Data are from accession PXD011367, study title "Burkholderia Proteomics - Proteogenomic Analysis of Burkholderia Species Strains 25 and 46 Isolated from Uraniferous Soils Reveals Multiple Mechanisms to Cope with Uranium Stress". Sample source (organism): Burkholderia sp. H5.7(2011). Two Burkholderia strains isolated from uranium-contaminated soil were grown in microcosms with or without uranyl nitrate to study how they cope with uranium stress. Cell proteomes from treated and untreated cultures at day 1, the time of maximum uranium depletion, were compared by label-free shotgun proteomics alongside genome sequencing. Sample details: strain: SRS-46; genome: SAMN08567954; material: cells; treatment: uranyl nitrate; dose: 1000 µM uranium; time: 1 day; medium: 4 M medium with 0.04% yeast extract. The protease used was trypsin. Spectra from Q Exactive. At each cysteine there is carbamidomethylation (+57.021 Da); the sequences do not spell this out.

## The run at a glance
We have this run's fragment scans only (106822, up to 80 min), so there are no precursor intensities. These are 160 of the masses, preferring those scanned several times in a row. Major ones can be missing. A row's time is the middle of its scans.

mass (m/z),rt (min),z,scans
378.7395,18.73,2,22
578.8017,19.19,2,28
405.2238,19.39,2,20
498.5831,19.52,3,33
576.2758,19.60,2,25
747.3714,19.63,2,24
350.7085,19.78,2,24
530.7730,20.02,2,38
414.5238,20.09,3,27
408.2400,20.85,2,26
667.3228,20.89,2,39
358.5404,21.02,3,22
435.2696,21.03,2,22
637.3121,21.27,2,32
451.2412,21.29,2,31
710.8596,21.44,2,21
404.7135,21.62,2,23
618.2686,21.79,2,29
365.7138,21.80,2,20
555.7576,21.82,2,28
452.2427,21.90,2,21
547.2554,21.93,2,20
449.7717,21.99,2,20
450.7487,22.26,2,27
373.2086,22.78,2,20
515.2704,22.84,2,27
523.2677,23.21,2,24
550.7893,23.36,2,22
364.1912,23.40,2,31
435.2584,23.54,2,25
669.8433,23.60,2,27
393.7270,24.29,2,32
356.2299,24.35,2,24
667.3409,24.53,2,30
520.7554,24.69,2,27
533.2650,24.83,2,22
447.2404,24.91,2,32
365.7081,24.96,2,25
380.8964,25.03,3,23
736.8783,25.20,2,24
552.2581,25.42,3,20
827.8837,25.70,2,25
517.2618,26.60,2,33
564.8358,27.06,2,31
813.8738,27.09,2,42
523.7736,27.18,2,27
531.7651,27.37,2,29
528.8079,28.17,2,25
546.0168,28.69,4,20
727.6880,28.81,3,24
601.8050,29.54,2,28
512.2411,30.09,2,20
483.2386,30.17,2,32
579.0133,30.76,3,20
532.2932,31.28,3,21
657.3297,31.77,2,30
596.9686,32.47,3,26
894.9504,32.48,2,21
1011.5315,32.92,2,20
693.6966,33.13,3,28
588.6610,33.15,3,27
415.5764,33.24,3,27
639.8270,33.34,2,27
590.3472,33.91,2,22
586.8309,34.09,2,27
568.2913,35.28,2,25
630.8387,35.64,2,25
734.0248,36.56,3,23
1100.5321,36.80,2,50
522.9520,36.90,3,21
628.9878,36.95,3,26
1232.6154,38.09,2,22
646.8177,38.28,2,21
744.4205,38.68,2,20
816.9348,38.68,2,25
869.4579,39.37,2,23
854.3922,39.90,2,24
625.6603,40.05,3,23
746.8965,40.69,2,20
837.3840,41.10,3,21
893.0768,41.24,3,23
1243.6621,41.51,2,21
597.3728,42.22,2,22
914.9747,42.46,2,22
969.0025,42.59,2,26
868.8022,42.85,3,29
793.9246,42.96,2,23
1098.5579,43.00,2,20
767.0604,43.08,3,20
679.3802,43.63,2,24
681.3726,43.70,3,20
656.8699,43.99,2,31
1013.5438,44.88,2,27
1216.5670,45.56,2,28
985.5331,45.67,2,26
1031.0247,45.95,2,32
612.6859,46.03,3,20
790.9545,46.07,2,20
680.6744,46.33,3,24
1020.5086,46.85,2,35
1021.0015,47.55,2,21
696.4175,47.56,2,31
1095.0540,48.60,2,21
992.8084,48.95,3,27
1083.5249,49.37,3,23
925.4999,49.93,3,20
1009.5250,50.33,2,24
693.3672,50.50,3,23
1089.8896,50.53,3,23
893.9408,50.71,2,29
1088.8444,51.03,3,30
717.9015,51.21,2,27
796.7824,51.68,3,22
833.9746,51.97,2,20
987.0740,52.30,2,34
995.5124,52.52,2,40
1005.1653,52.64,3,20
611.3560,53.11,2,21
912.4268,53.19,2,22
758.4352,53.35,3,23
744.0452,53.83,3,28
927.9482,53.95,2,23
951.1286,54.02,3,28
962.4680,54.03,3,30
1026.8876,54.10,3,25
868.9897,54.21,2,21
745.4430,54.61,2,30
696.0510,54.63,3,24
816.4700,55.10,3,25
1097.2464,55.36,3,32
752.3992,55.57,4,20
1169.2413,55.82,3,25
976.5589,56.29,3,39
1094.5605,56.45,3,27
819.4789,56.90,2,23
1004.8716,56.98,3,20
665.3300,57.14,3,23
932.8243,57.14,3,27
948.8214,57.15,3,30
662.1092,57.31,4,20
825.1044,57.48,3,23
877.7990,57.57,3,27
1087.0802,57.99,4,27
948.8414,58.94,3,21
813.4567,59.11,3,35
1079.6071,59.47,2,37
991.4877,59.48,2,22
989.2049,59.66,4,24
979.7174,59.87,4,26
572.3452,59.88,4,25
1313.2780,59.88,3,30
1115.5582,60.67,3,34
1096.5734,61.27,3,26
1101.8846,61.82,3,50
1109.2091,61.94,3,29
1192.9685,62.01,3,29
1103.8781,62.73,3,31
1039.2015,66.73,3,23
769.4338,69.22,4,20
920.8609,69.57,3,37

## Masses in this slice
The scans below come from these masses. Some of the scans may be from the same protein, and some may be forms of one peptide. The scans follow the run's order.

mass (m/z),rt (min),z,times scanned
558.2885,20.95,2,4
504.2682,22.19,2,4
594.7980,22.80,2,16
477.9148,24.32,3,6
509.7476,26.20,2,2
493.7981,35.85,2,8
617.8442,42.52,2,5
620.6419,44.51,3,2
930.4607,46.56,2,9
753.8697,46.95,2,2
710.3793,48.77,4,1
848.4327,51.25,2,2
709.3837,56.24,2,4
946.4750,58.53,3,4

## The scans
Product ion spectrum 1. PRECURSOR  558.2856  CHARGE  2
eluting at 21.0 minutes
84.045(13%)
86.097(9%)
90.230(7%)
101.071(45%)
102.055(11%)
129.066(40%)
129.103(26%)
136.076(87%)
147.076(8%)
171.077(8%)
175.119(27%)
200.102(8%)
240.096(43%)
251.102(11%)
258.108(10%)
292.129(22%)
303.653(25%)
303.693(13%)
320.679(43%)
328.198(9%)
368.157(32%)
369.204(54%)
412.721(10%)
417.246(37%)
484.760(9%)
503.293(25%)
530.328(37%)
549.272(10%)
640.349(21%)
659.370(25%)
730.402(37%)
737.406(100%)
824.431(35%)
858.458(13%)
Annotated peaks:
175.119 → y1
503.293 → y4
640.349 → y5
320.679 → y5^2
737.406 → y6
369.204 → y6^2
824.431 → y7
412.721 → y7^2
129.066 → b2
292.129 → b3
101.071 → a2
549.272 → p-H2O^2
251.102 → internal-YS
84.045 → immonium Q-NH3
86.097 → immonium L/I
136.076 → immonium Y
Candidate: GAYSPHSQIR (99%)
Source protein: 23S rRNA methyltransferase (WK53_03115, A0AAW3NJU9, Burkholderia ubonensis)

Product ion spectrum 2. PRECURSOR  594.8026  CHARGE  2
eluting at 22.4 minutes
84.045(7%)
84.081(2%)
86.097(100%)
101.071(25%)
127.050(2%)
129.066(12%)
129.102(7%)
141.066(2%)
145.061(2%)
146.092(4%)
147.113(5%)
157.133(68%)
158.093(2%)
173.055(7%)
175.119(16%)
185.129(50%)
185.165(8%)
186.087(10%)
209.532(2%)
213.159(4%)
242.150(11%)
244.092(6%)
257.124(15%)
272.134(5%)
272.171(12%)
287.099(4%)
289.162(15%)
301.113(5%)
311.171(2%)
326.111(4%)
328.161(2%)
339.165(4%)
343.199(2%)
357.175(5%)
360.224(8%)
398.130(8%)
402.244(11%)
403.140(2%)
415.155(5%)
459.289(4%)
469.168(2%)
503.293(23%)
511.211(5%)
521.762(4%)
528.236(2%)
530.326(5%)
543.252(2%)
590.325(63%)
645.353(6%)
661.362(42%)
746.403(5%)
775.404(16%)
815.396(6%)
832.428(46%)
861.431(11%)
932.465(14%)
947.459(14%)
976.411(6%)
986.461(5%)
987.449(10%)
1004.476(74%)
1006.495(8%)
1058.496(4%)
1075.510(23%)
Annotated peaks:
175.119 → y1
289.162 → y2
402.244 → y3
503.293 → y4
590.325 → y5
661.362 → y6
775.404 → y7
832.428 → y8
947.459 → y9
1004.476 → y10
1075.510 → y11
185.129 → b2
242.150 → b3
357.175 → b4
528.236 → b6
158.093 → y1-NH3
272.134 → y2-NH3
815.396 → y8-NH3
986.461 → y10-H2O
987.449 → y10-NH3
1058.496 → y11-NH3
339.165 → b4-H2O
511.211 → b6-NH3
157.133 → a2
101.071 → internal-AG-CO
129.066 → internal-AG
145.061 → internal-GD-CO
173.055 → internal-GD
186.087 → internal-NA
244.092 → internal-AGD
287.099 → internal-DGN
301.113 → internal-AGDG
86.097 → immonium L/I
Candidate: LAGDGNASTINR (99%)
Source protein: Autotransporter outer membrane beta-barrel domain-containing protein (WJ33_13665, A0A103RZR4, Burkholderia ubonensis)

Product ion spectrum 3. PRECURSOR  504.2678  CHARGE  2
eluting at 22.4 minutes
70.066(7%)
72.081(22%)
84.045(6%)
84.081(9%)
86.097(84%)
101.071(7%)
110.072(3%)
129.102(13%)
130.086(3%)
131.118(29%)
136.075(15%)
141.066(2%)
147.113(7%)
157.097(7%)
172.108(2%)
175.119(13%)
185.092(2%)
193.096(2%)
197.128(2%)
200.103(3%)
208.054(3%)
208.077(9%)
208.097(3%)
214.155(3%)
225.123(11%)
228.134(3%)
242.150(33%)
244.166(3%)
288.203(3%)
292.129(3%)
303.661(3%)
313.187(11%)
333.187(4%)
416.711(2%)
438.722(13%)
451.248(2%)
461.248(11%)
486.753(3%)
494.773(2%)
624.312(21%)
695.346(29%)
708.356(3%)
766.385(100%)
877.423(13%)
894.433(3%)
Annotated peaks:
175.119 → y1
333.187 → y3
461.248 → y4
624.312 → y5
695.346 → y6
766.385 → y7
894.433 → y8
242.150 → b2
313.187 → b3
877.423 → y8-NH3
438.722 → y8-H2O^2
225.123 → b2-NH3
214.155 → a2
172.108 → internal-QA-CO
200.103 → internal-QA
292.129 → internal-YQ
84.045 → immonium Q-NH3
86.097 → immonium L/I
101.071 → immonium Q
136.075 → immonium Y
Candidate: LQAAYQASR (99%)
Source protein: Porin (WM16_03030, A0A107I121, Burkholderia ubonensis)

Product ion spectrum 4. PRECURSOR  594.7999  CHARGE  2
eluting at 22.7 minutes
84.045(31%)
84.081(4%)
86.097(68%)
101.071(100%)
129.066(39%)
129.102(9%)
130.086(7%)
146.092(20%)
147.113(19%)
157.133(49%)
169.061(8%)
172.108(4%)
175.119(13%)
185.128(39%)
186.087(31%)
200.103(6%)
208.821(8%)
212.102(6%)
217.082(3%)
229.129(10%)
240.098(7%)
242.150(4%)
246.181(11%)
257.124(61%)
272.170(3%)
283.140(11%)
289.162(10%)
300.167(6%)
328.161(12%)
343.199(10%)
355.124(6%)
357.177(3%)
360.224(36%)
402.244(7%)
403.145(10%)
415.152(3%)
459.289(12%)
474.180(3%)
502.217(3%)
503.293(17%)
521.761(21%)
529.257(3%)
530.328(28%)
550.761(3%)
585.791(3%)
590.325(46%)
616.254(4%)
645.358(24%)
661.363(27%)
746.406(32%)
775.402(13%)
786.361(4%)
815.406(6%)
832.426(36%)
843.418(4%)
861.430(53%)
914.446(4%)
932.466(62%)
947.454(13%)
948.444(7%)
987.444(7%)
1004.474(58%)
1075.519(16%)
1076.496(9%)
Same precursor as scan 2 and at about the same time. Recurring here: scan 2's y4, y5, y6, y7, y8, y9, y10 and y11.
Annotated peaks:
175.119 → y1
289.162 → y2
402.244 → y3
503.293 → y4
590.325 → y5
661.363 → y6
775.402 → y7
832.426 → y8
947.454 → y9
1004.474 → y10
1075.519 → y11
185.128 → b2
242.150 → b3
357.177 → b4
815.406 → y8-NH3
987.444 → y10-NH3
529.257 → y11-H2O^2
157.133 → a2
585.791 → p-H2O^2
86.097 → immonium L/I
Candidate: LAGDGNASTINR (99%)
Source protein: Autotransporter outer membrane beta-barrel domain-containing protein (WJ33_13665, A0A103RZR4, Burkholderia ubonensis)

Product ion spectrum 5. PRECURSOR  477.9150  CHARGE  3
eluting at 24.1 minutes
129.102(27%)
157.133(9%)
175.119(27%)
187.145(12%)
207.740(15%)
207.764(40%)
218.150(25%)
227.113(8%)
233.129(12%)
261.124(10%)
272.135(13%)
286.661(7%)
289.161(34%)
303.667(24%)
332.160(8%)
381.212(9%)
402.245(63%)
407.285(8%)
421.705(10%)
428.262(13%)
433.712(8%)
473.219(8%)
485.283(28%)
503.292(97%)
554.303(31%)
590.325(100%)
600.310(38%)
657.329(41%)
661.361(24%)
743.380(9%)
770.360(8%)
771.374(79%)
Relative to scan 2, the neutral mass is about 243.13 Da heavier. Shared peaks include that scan's y1, y2, y3, y4, y5 and y6. Shifted by that mass: scan 2's b2 to 428.262 (b4 here), b3 to 485.283 (b5 here), b4 to 600.310 (b6 here), b6 to 771.374 (b8 here).
Annotated peaks:
175.119 → y1
289.161 → y2
402.245 → y3
503.292 → y4
590.325 → y5
661.361 → y6
428.262 → b4
485.283 → b5
600.310 → b6
657.329 → b7
771.374 → b8
421.705 → b9^2
272.135 → y2-NH3
286.661 → y5-H2O^2
227.113 → b2-NH3
743.380 → a8
Candidate: SRLAGDGNASTINR (99%)
Source protein: Autotransporter outer membrane beta-barrel domain-containing protein (WJ33_13665, A0A103RZR4, Burkholderia ubonensis)

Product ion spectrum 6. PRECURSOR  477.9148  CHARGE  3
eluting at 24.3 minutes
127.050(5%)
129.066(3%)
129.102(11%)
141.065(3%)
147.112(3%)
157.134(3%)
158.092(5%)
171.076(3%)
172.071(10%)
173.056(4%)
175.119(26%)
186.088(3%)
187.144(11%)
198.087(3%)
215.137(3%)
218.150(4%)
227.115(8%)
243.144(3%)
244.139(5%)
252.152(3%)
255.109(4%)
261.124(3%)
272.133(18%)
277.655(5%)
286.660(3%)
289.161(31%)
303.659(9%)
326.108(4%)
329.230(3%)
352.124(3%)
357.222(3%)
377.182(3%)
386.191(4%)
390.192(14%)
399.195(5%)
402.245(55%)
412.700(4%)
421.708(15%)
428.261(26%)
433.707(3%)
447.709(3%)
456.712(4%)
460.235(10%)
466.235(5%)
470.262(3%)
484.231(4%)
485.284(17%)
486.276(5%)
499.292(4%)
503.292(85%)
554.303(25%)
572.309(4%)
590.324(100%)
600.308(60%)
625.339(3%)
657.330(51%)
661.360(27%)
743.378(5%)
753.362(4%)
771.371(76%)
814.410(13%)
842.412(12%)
Same precursor as scan 5 and at about the same time. Shared peaks include that scan's b8, b9^2, y1, y2, y3, y4, y5 and y6.
Annotated peaks:
175.119 → y1
289.161 → y2
402.245 → y3
503.292 → y4
252.152 → y4^2
590.324 → y5
661.360 → y6
244.139 → b2
357.222 → b3
428.261 → b4
485.284 → b5
243.144 → b5^2
600.308 → b6
657.330 → b7
771.371 → b8
386.191 → b8^2
842.412 → b9
421.708 → b9^2
158.092 → y1-NH3
272.133 → y2-NH3
572.309 → y5-H2O
286.660 → y5-H2O^2
814.410 → y8-H2O
227.115 → b2-NH3
753.362 → b8-H2O
377.182 → b8-H2O^2
412.700 → b9-H2O^2
456.712 → b10-NH3^2
329.230 → a3
743.378 → a8
129.066 → internal-AG
172.071 → internal-GN
173.056 → internal-GD
186.088 → internal-NA
187.144 → internal-TI-CO
215.137 → internal-TI
Candidate: SRLAGDGNASTINR (99%)
Source protein: Autotransporter outer membrane beta-barrel domain-containing protein (WJ33_13665, A0A103RZR4, Burkholderia ubonensis)

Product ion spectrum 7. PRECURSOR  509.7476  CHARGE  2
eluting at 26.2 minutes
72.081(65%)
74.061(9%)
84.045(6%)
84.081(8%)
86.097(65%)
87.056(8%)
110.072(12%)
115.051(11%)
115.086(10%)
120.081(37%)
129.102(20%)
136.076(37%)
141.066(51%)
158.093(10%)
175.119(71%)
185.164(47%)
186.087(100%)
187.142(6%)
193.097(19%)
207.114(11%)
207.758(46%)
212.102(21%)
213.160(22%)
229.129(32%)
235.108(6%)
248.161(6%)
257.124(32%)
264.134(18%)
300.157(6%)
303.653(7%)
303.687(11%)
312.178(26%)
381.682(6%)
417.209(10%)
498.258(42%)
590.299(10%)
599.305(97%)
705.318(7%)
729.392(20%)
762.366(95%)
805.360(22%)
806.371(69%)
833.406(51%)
Annotated peaks:
175.119 → y1
312.178 → y2
498.258 → y3
599.305 → y4
300.157 → y4^2
762.366 → y5
833.406 → y6
417.209 → y6^2
115.051 → b2
186.087 → b3
257.124 → b4
87.056 → a2
158.093 → a3
229.129 → a4
207.114 → internal-AY-CO
235.108 → internal-AY
74.061 → immonium T
110.072 → immonium H
136.076 → immonium Y
Candidate: GGAAYTWHR (99%)
Source protein: Autotransporter outer membrane beta-barrel domain-containing protein (WJ33_13665, A0A103RZR4, Burkholderia ubonensis)

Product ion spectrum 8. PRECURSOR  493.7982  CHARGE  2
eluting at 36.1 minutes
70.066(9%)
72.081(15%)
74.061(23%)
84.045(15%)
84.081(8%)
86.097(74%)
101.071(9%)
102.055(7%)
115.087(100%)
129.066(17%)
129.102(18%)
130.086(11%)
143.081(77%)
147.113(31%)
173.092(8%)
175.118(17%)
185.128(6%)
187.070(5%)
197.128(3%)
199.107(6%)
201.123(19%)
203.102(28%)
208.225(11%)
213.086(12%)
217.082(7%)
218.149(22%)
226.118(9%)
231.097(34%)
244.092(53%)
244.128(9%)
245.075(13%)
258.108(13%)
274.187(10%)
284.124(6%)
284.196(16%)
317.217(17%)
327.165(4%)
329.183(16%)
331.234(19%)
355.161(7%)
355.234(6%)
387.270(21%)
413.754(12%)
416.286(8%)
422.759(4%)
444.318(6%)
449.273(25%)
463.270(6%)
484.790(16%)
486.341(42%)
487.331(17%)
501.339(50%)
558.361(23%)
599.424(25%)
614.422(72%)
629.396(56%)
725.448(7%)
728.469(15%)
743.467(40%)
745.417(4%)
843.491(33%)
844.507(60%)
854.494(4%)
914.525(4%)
Annotated peaks: nothing assigned
Candidate: unassigned

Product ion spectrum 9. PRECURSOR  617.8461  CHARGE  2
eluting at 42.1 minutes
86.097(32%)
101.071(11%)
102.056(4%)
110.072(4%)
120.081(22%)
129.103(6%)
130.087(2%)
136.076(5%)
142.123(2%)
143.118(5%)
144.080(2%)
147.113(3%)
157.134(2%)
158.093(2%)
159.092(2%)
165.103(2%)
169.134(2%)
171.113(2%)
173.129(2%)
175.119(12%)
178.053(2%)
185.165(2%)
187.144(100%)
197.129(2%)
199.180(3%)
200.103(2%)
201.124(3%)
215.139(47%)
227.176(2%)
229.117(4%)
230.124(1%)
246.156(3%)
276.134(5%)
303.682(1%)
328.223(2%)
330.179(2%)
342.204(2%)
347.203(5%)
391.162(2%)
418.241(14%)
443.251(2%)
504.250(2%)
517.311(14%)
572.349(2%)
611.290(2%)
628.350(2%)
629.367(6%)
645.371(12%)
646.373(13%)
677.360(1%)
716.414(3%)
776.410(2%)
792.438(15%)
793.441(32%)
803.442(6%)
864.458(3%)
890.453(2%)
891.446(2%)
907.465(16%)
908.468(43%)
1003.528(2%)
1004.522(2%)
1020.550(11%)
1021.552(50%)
Annotated peaks:
175.119 → y1
246.156 → y2
347.203 → y3
418.241 → y4
517.311 → y5
645.371 → y6
792.438 → y7
907.465 → y8
1020.550 → y9
215.139 → b2
328.223 → b3
443.251 → b4
158.093 → y1-NH3
330.179 → y3-NH3
1003.528 → y9-NH3
197.129 → b2-H2O
187.144 → a2
143.118 → internal-VA-CO
171.113 → internal-VA
199.180 → internal-LL-CO
201.124 → internal-LD-CO
227.176 → internal-LL
229.117 → internal-LD
276.134 → internal-FQ
342.204 → internal-LLD
391.162 → internal-DFQ
504.250 → internal-LDFQ
86.097 → immonium L/I
101.071 → immonium Q
120.081 → immonium F
Candidate: TLLDFQVATAR (99%)
Source protein: Porin (WM16_03030, A0A107I121, Burkholderia ubonensis)

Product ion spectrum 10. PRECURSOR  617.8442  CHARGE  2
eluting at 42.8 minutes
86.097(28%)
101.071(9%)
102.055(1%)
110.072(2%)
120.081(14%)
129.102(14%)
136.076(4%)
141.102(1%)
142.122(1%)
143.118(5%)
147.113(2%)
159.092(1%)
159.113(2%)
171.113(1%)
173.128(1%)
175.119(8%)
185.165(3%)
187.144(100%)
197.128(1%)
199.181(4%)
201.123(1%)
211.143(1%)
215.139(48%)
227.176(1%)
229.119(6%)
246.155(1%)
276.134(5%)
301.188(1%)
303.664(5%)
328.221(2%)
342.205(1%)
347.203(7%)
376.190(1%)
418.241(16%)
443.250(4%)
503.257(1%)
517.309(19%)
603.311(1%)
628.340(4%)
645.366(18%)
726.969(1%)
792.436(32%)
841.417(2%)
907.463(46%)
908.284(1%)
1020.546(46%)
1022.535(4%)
The same precursor as scan 9. Shared peaks include scan 9's y2, y3, y4, y5, y6, y7, y8 and y9.
Annotated peaks:
175.119 → y1
246.155 → y2
347.203 → y3
418.241 → y4
517.309 → y5
645.366 → y6
792.436 → y7
907.463 → y8
1020.546 → y9
215.139 → b2
328.221 → b3
443.250 → b4
628.340 → y6-NH3
197.128 → b2-H2O
187.144 → a2
143.118 → internal-VA-CO
171.113 → internal-VA
199.181 → internal-LL-CO
201.123 → internal-LD-CO
227.176 → internal-LL
229.119 → internal-LD
276.134 → internal-FQ
342.205 → internal-LLD
86.097 → immonium L/I
101.071 → immonium Q
120.081 → immonium F
Candidate: TLLDFQVATAR (99%)
Source protein: Porin (WM16_03030, A0A107I121, Burkholderia ubonensis)

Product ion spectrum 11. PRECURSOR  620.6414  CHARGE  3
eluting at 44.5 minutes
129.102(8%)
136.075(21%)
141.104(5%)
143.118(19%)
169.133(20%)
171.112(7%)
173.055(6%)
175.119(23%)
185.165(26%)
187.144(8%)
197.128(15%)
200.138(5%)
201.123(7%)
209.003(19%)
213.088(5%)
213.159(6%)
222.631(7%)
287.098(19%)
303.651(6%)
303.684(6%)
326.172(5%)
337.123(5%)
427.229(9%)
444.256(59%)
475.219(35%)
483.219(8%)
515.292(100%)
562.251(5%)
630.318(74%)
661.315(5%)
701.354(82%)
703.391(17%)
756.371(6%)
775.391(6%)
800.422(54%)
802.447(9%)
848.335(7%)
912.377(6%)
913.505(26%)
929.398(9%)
Annotated peaks:
175.119 → y1
444.256 → y4
222.631 → y4^2
515.292 → y5
630.318 → y6
701.354 → y7
800.422 → y8
913.505 → y9
173.055 → b2
287.098 → b3
483.219 → b5
848.335 → b8
427.229 → y4-NH3
929.398 → b9-H2O
143.118 → internal-VA-CO
169.133 → internal-PV-CO
171.112 → internal-VA
185.165 → internal-VL-CO
197.128 → internal-PV
213.159 → internal-VL
475.219 → internal-PVYD
562.251 → internal-PVYDS
661.315 → internal-PVYDSV
136.075 → immonium Y
Candidate: DGNPVYDSVLVADAPTAR (99%)
Source protein: Autotransporter outer membrane beta-barrel domain-containing protein (WJ33_13665, A0A103RZR4, Burkholderia ubonensis)

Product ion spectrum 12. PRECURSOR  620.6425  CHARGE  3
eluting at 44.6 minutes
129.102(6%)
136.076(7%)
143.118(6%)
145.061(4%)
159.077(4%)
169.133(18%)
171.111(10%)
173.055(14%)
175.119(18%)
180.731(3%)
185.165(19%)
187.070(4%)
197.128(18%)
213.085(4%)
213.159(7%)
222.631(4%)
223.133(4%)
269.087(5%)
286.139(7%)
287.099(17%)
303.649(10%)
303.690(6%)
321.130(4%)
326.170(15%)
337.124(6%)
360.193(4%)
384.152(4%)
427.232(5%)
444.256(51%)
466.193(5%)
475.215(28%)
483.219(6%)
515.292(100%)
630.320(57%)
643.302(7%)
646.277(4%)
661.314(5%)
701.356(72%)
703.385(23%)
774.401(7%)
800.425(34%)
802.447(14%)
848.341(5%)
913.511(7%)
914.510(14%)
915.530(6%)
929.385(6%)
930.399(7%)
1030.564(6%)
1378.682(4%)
Same precursor as scan 11 and at about the same time. The peaks in common include scan 11's y1, y4, y4^2, y5, y6, y7, y8 and y9.
Annotated peaks:
175.119 → y1
444.256 → y4
222.631 → y4^2
515.292 → y5
630.320 → y6
701.356 → y7
800.425 → y8
913.511 → y9
173.055 → b2
287.099 → b3
384.152 → b4
483.219 → b5
646.277 → b6
848.341 → b8
427.232 → y4-NH3
269.087 → b3-H2O
466.193 → b5-NH3
145.061 → a2
143.118 → internal-VA-CO
159.077 → internal-AD-CO
169.133 → internal-PV-CO
171.111 → internal-VA
185.165 → internal-VL-CO
187.070 → internal-AD
197.128 → internal-PV
213.159 → internal-VL
286.139 → internal-VAD
360.193 → internal-PVY
475.215 → internal-PVYD
661.314 → internal-PVYDSV
136.076 → immonium Y
Candidate: DGNPVYDSVLVADAPTAR (99%)
Source protein: Autotransporter outer membrane beta-barrel domain-containing protein (WJ33_13665, A0A103RZR4, Burkholderia ubonensis)

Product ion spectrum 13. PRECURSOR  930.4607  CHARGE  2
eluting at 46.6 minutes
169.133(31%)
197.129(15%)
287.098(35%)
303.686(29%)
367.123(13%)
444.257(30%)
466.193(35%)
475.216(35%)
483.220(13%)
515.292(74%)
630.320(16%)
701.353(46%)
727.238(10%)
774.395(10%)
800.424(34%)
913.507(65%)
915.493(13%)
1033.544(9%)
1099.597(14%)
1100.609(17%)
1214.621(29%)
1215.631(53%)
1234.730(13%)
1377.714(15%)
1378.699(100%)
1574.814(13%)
Same neutral mass as scan 12, in a different charge state, but 2 min later. The peaks in common include scan 12's b3, b5, y4, y5, y6, y7, y8 and y9.
Annotated peaks:
444.257 → y4
515.292 → y5
630.320 → y6
701.353 → y7
800.424 → y8
913.507 → y9
1099.597 → y11
1214.621 → y12
1377.714 → y13
287.098 → b3
483.220 → b5
367.123 → b4-NH3
466.193 → b5-NH3
169.133 → internal-PV-CO
197.129 → internal-PV
475.216 → internal-PVYD
1100.609 → y11 isotope
Candidate: DGNPVYDSVLVADAPTAR (99%)
Source protein: Autotransporter outer membrane beta-barrel domain-containing protein (WJ33_13665, A0A103RZR4, Burkholderia ubonensis)

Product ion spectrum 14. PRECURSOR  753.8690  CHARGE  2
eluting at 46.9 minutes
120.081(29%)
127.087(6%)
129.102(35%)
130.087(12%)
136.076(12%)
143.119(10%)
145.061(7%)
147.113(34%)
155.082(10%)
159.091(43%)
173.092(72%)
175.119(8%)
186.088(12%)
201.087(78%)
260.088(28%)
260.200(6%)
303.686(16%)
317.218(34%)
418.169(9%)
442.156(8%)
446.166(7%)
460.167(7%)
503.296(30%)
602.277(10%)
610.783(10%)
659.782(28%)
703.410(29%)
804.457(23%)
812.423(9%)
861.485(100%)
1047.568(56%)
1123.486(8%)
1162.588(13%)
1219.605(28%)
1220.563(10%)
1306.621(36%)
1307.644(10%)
Annotated peaks:
147.113 → y1
260.200 → y2
317.218 → y3
503.296 → y4
703.410 → y6
804.457 → y7
861.485 → y8
1047.568 → y9
1162.588 → y10
1219.605 → y11
1306.621 → y12
201.087 → b2
460.167 → b5
129.102 → y1-H2O
130.087 → y1-NH3
442.156 → b5-H2O
173.092 → a2
145.061 → internal-SG
260.088 → internal-SGD
446.166 → internal-SGDW
159.091 → immonium W
Candidate: AESGDWGTSLWGLK (65%); alternatively AESGDWGTSLWGIK (30%)
Leucine and isoleucine cannot be told apart here.
Source protein: Porin (WM16_03030, A0A107I121, Burkholderia ubonensis)

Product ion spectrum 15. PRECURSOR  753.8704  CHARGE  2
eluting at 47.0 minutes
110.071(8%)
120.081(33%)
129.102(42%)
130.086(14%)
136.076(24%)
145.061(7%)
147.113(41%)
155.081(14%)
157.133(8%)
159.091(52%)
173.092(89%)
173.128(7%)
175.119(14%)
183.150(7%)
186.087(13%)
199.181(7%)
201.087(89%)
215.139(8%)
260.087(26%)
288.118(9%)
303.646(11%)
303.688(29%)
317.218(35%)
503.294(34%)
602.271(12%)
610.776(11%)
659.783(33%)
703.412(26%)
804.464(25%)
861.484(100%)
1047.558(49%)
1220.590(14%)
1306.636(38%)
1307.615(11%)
Annotated peaks:
147.113 → y1
317.218 → y3
503.294 → y4
703.412 → y6
804.464 → y7
861.484 → y8
1047.558 → y9
1306.636 → y12
201.087 → b2
288.118 → b3
129.102 → y1-H2O
130.086 → y1-NH3
173.092 → a2
145.061 → internal-SG
260.087 → internal-SGD
159.091 → immonium W
Candidate: AESGDWGTSLWGLK (65%); alternatively AESGDWGTSLWGIK (30%)
Leucine and isoleucine cannot be told apart here.
Source protein: Porin (WM16_03030, A0A107I121, Burkholderia ubonensis)

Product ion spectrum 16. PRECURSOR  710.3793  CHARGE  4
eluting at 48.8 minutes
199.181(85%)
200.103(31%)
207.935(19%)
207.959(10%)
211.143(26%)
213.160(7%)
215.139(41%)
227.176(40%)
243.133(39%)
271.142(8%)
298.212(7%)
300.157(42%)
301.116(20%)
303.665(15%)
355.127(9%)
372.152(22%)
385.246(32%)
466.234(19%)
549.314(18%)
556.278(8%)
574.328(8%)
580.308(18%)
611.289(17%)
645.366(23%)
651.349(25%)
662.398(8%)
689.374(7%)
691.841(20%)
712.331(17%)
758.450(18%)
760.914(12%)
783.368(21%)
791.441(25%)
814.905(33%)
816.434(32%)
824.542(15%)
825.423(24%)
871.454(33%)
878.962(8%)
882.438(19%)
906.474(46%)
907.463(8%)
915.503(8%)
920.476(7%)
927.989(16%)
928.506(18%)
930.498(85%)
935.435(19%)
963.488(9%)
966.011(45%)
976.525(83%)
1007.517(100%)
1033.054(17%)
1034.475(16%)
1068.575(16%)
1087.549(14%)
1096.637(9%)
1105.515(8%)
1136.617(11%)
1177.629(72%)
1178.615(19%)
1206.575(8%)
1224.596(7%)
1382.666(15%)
Annotated peaks: nothing assigned
Candidate: no reliable match

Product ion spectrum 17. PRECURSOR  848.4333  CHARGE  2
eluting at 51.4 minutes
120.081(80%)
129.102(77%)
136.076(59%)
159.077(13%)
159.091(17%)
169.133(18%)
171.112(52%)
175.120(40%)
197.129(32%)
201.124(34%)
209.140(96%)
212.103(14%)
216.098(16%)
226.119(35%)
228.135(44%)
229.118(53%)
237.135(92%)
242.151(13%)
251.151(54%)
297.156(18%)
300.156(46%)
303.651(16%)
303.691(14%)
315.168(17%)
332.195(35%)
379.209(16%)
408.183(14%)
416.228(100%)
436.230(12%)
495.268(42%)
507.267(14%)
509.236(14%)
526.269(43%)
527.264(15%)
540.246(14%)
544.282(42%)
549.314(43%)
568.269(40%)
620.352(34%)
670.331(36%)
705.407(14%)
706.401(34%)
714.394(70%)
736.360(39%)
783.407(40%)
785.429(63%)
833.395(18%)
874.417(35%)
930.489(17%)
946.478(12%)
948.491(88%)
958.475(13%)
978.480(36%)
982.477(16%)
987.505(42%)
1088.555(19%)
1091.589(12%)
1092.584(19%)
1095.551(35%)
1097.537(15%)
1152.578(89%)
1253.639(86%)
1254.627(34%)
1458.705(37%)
Annotated peaks:
416.228 → y3
714.394 → y6
785.429 → y7
948.491 → y8
1095.551 → y9
1253.639 → y11
171.112 → b2
228.135 → b3
315.168 → b4
544.282 → b6
982.477 → b10
1152.578 → b12
527.264 → y4-NH3
297.156 → b4-H2O
526.269 → b6-H2O
242.151 → internal-AGI
379.209 → internal-IQH
436.230 → internal-GIQH
120.081 → immonium F
136.076 → immonium Y
Candidate: LGGSQTGFYAGIQHLF (99%)
Source protein: Porin (WM16_03030, A0A107I121, Burkholderia ubonensis)

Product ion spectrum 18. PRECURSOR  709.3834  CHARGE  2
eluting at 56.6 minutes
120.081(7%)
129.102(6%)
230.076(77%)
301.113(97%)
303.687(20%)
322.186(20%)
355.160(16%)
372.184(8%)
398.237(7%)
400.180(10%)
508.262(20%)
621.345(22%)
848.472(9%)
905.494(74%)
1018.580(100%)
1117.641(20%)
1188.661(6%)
Annotated peaks: nothing assigned
Candidate: unknown

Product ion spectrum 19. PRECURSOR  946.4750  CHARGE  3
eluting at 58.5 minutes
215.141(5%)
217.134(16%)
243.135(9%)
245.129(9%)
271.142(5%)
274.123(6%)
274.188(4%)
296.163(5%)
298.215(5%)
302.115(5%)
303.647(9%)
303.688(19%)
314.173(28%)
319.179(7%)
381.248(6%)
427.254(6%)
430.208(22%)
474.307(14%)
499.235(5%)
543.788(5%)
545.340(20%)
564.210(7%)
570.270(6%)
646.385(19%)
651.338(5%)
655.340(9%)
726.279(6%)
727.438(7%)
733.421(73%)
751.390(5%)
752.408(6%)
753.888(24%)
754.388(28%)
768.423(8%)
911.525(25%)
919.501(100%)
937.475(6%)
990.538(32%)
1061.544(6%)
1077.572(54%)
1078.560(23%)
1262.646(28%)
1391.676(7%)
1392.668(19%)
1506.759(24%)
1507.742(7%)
Annotated peaks:
274.188 → y2
474.307 → y4
545.340 → y5
646.385 → y6
733.421 → y7
919.501 → y8
990.538 → y9
1077.572 → y10
1262.646 → y12
1506.759 → y14
753.888 → y14^2
243.135 → b2
314.173 → b3
427.254 → b4
768.423 → b8
1392.668 → y13-NH3
296.163 → b3-H2O
651.338 → b7-H2O
751.390 → b8-NH3
937.475 → b9-NH3
215.141 → a2
217.134 → internal-PF-CO
245.129 → internal-PF
271.142 → internal-NGV
298.215 → internal-LAI
302.115 → internal-WD
430.208 → internal-PFGQ
564.210 → internal-WDFD
754.388 → y14^2 isotope
Candidate: ELAIANGVWDFDPFGQSAWSTASLVR (99%)
Source protein: Porin (WM16_03030, A0A107I121, Burkholderia ubonensis)

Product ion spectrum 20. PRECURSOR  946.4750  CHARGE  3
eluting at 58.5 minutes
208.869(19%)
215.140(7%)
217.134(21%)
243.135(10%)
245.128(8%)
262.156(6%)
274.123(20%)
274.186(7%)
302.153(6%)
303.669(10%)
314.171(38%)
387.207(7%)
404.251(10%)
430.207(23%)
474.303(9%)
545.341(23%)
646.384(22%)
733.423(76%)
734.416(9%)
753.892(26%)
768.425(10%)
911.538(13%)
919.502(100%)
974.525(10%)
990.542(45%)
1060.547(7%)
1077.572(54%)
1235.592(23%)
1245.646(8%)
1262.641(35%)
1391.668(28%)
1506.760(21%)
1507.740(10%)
Same precursor as scan 19 and at about the same time. The peaks in common include scan 19's y6, y7, y8, y9, y10, y12, y14 and y14^2.
Annotated peaks:
274.186 → y2
474.303 → y4
545.341 → y5
646.384 → y6
733.423 → y7
919.502 → y8
990.542 → y9
1077.572 → y10
1262.641 → y12
1506.760 → y14
753.892 → y14^2
243.135 → b2
314.171 → b3
768.425 → b8
1060.547 → y10-NH3
1245.646 → y12-NH3
215.140 → a2
217.134 → internal-PF-CO
245.128 → internal-PF
430.207 → internal-PFGQ
Candidate: ELAIANGVWDFDPFGQSAWSTASLVR (99%)
Source protein: Porin (WM16_03030, A0A107I121, Burkholderia ubonensis)

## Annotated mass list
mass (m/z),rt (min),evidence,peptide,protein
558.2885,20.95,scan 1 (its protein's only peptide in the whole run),GAYSPHSQIR,23S rRNA methyltransferase (A0AAW3NJU9) (rests on one peptide)
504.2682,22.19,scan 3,LQAAYQASR,Porin (A0A107I121)
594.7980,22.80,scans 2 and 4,LAGDGNASTINR,Autotransporter outer membrane beta-barrel domain-containing protein (A0A103RZR4)
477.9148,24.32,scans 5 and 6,SRLAGDGNASTINR,Autotransporter outer membrane beta-barrel domain-containing protein (A0A103RZR4)
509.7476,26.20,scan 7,GGAAYTWHR,Autotransporter outer membrane beta-barrel domain-containing protein (A0A103RZR4)
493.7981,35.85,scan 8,unknown,-
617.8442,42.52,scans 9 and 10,TLLDFQVATAR,Porin (A0A107I121)
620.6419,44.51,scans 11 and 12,DGNPVYDSVLVADAPTAR,Autotransporter outer membrane beta-barrel domain-containing protein (A0A103RZR4)
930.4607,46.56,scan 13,DGNPVYDSVLVADAPTAR,Autotransporter outer membrane beta-barrel domain-containing protein (A0A103RZR4)
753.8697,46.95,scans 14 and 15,AESGDWGTSLWGLK (I or L uncertain),Porin (A0A107I121)
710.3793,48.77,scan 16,unknown,-
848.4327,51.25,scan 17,LGGSQTGFYAGIQHLF,Porin (A0A107I121)
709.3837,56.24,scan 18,unknown,-
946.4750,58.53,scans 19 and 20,ELAIANGVWDFDPFGQSAWSTASLVR,Porin (A0A107I121)

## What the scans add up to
- Scans 2, 4, 5, 6, 7, 11, 12 and 13: 4 peptides of Autotransporter outer membrane beta-barrel domain-containing protein (WJ33_13665, A0A103RZR4, Burkholderia ubonensis). These scans cover residues 1491-1508, 1607-1620 and 1680-1688 of its 1868 residues.
- Scans 3, 9, 10, 14, 15, 17, 19 and 20: 5 peptides of Porin (WM16_03030, A0A107I121, Burkholderia ubonensis). These scans cover residues 48-61, 115-140, 238-246, 310-320 and 345-360 of its 360 residues.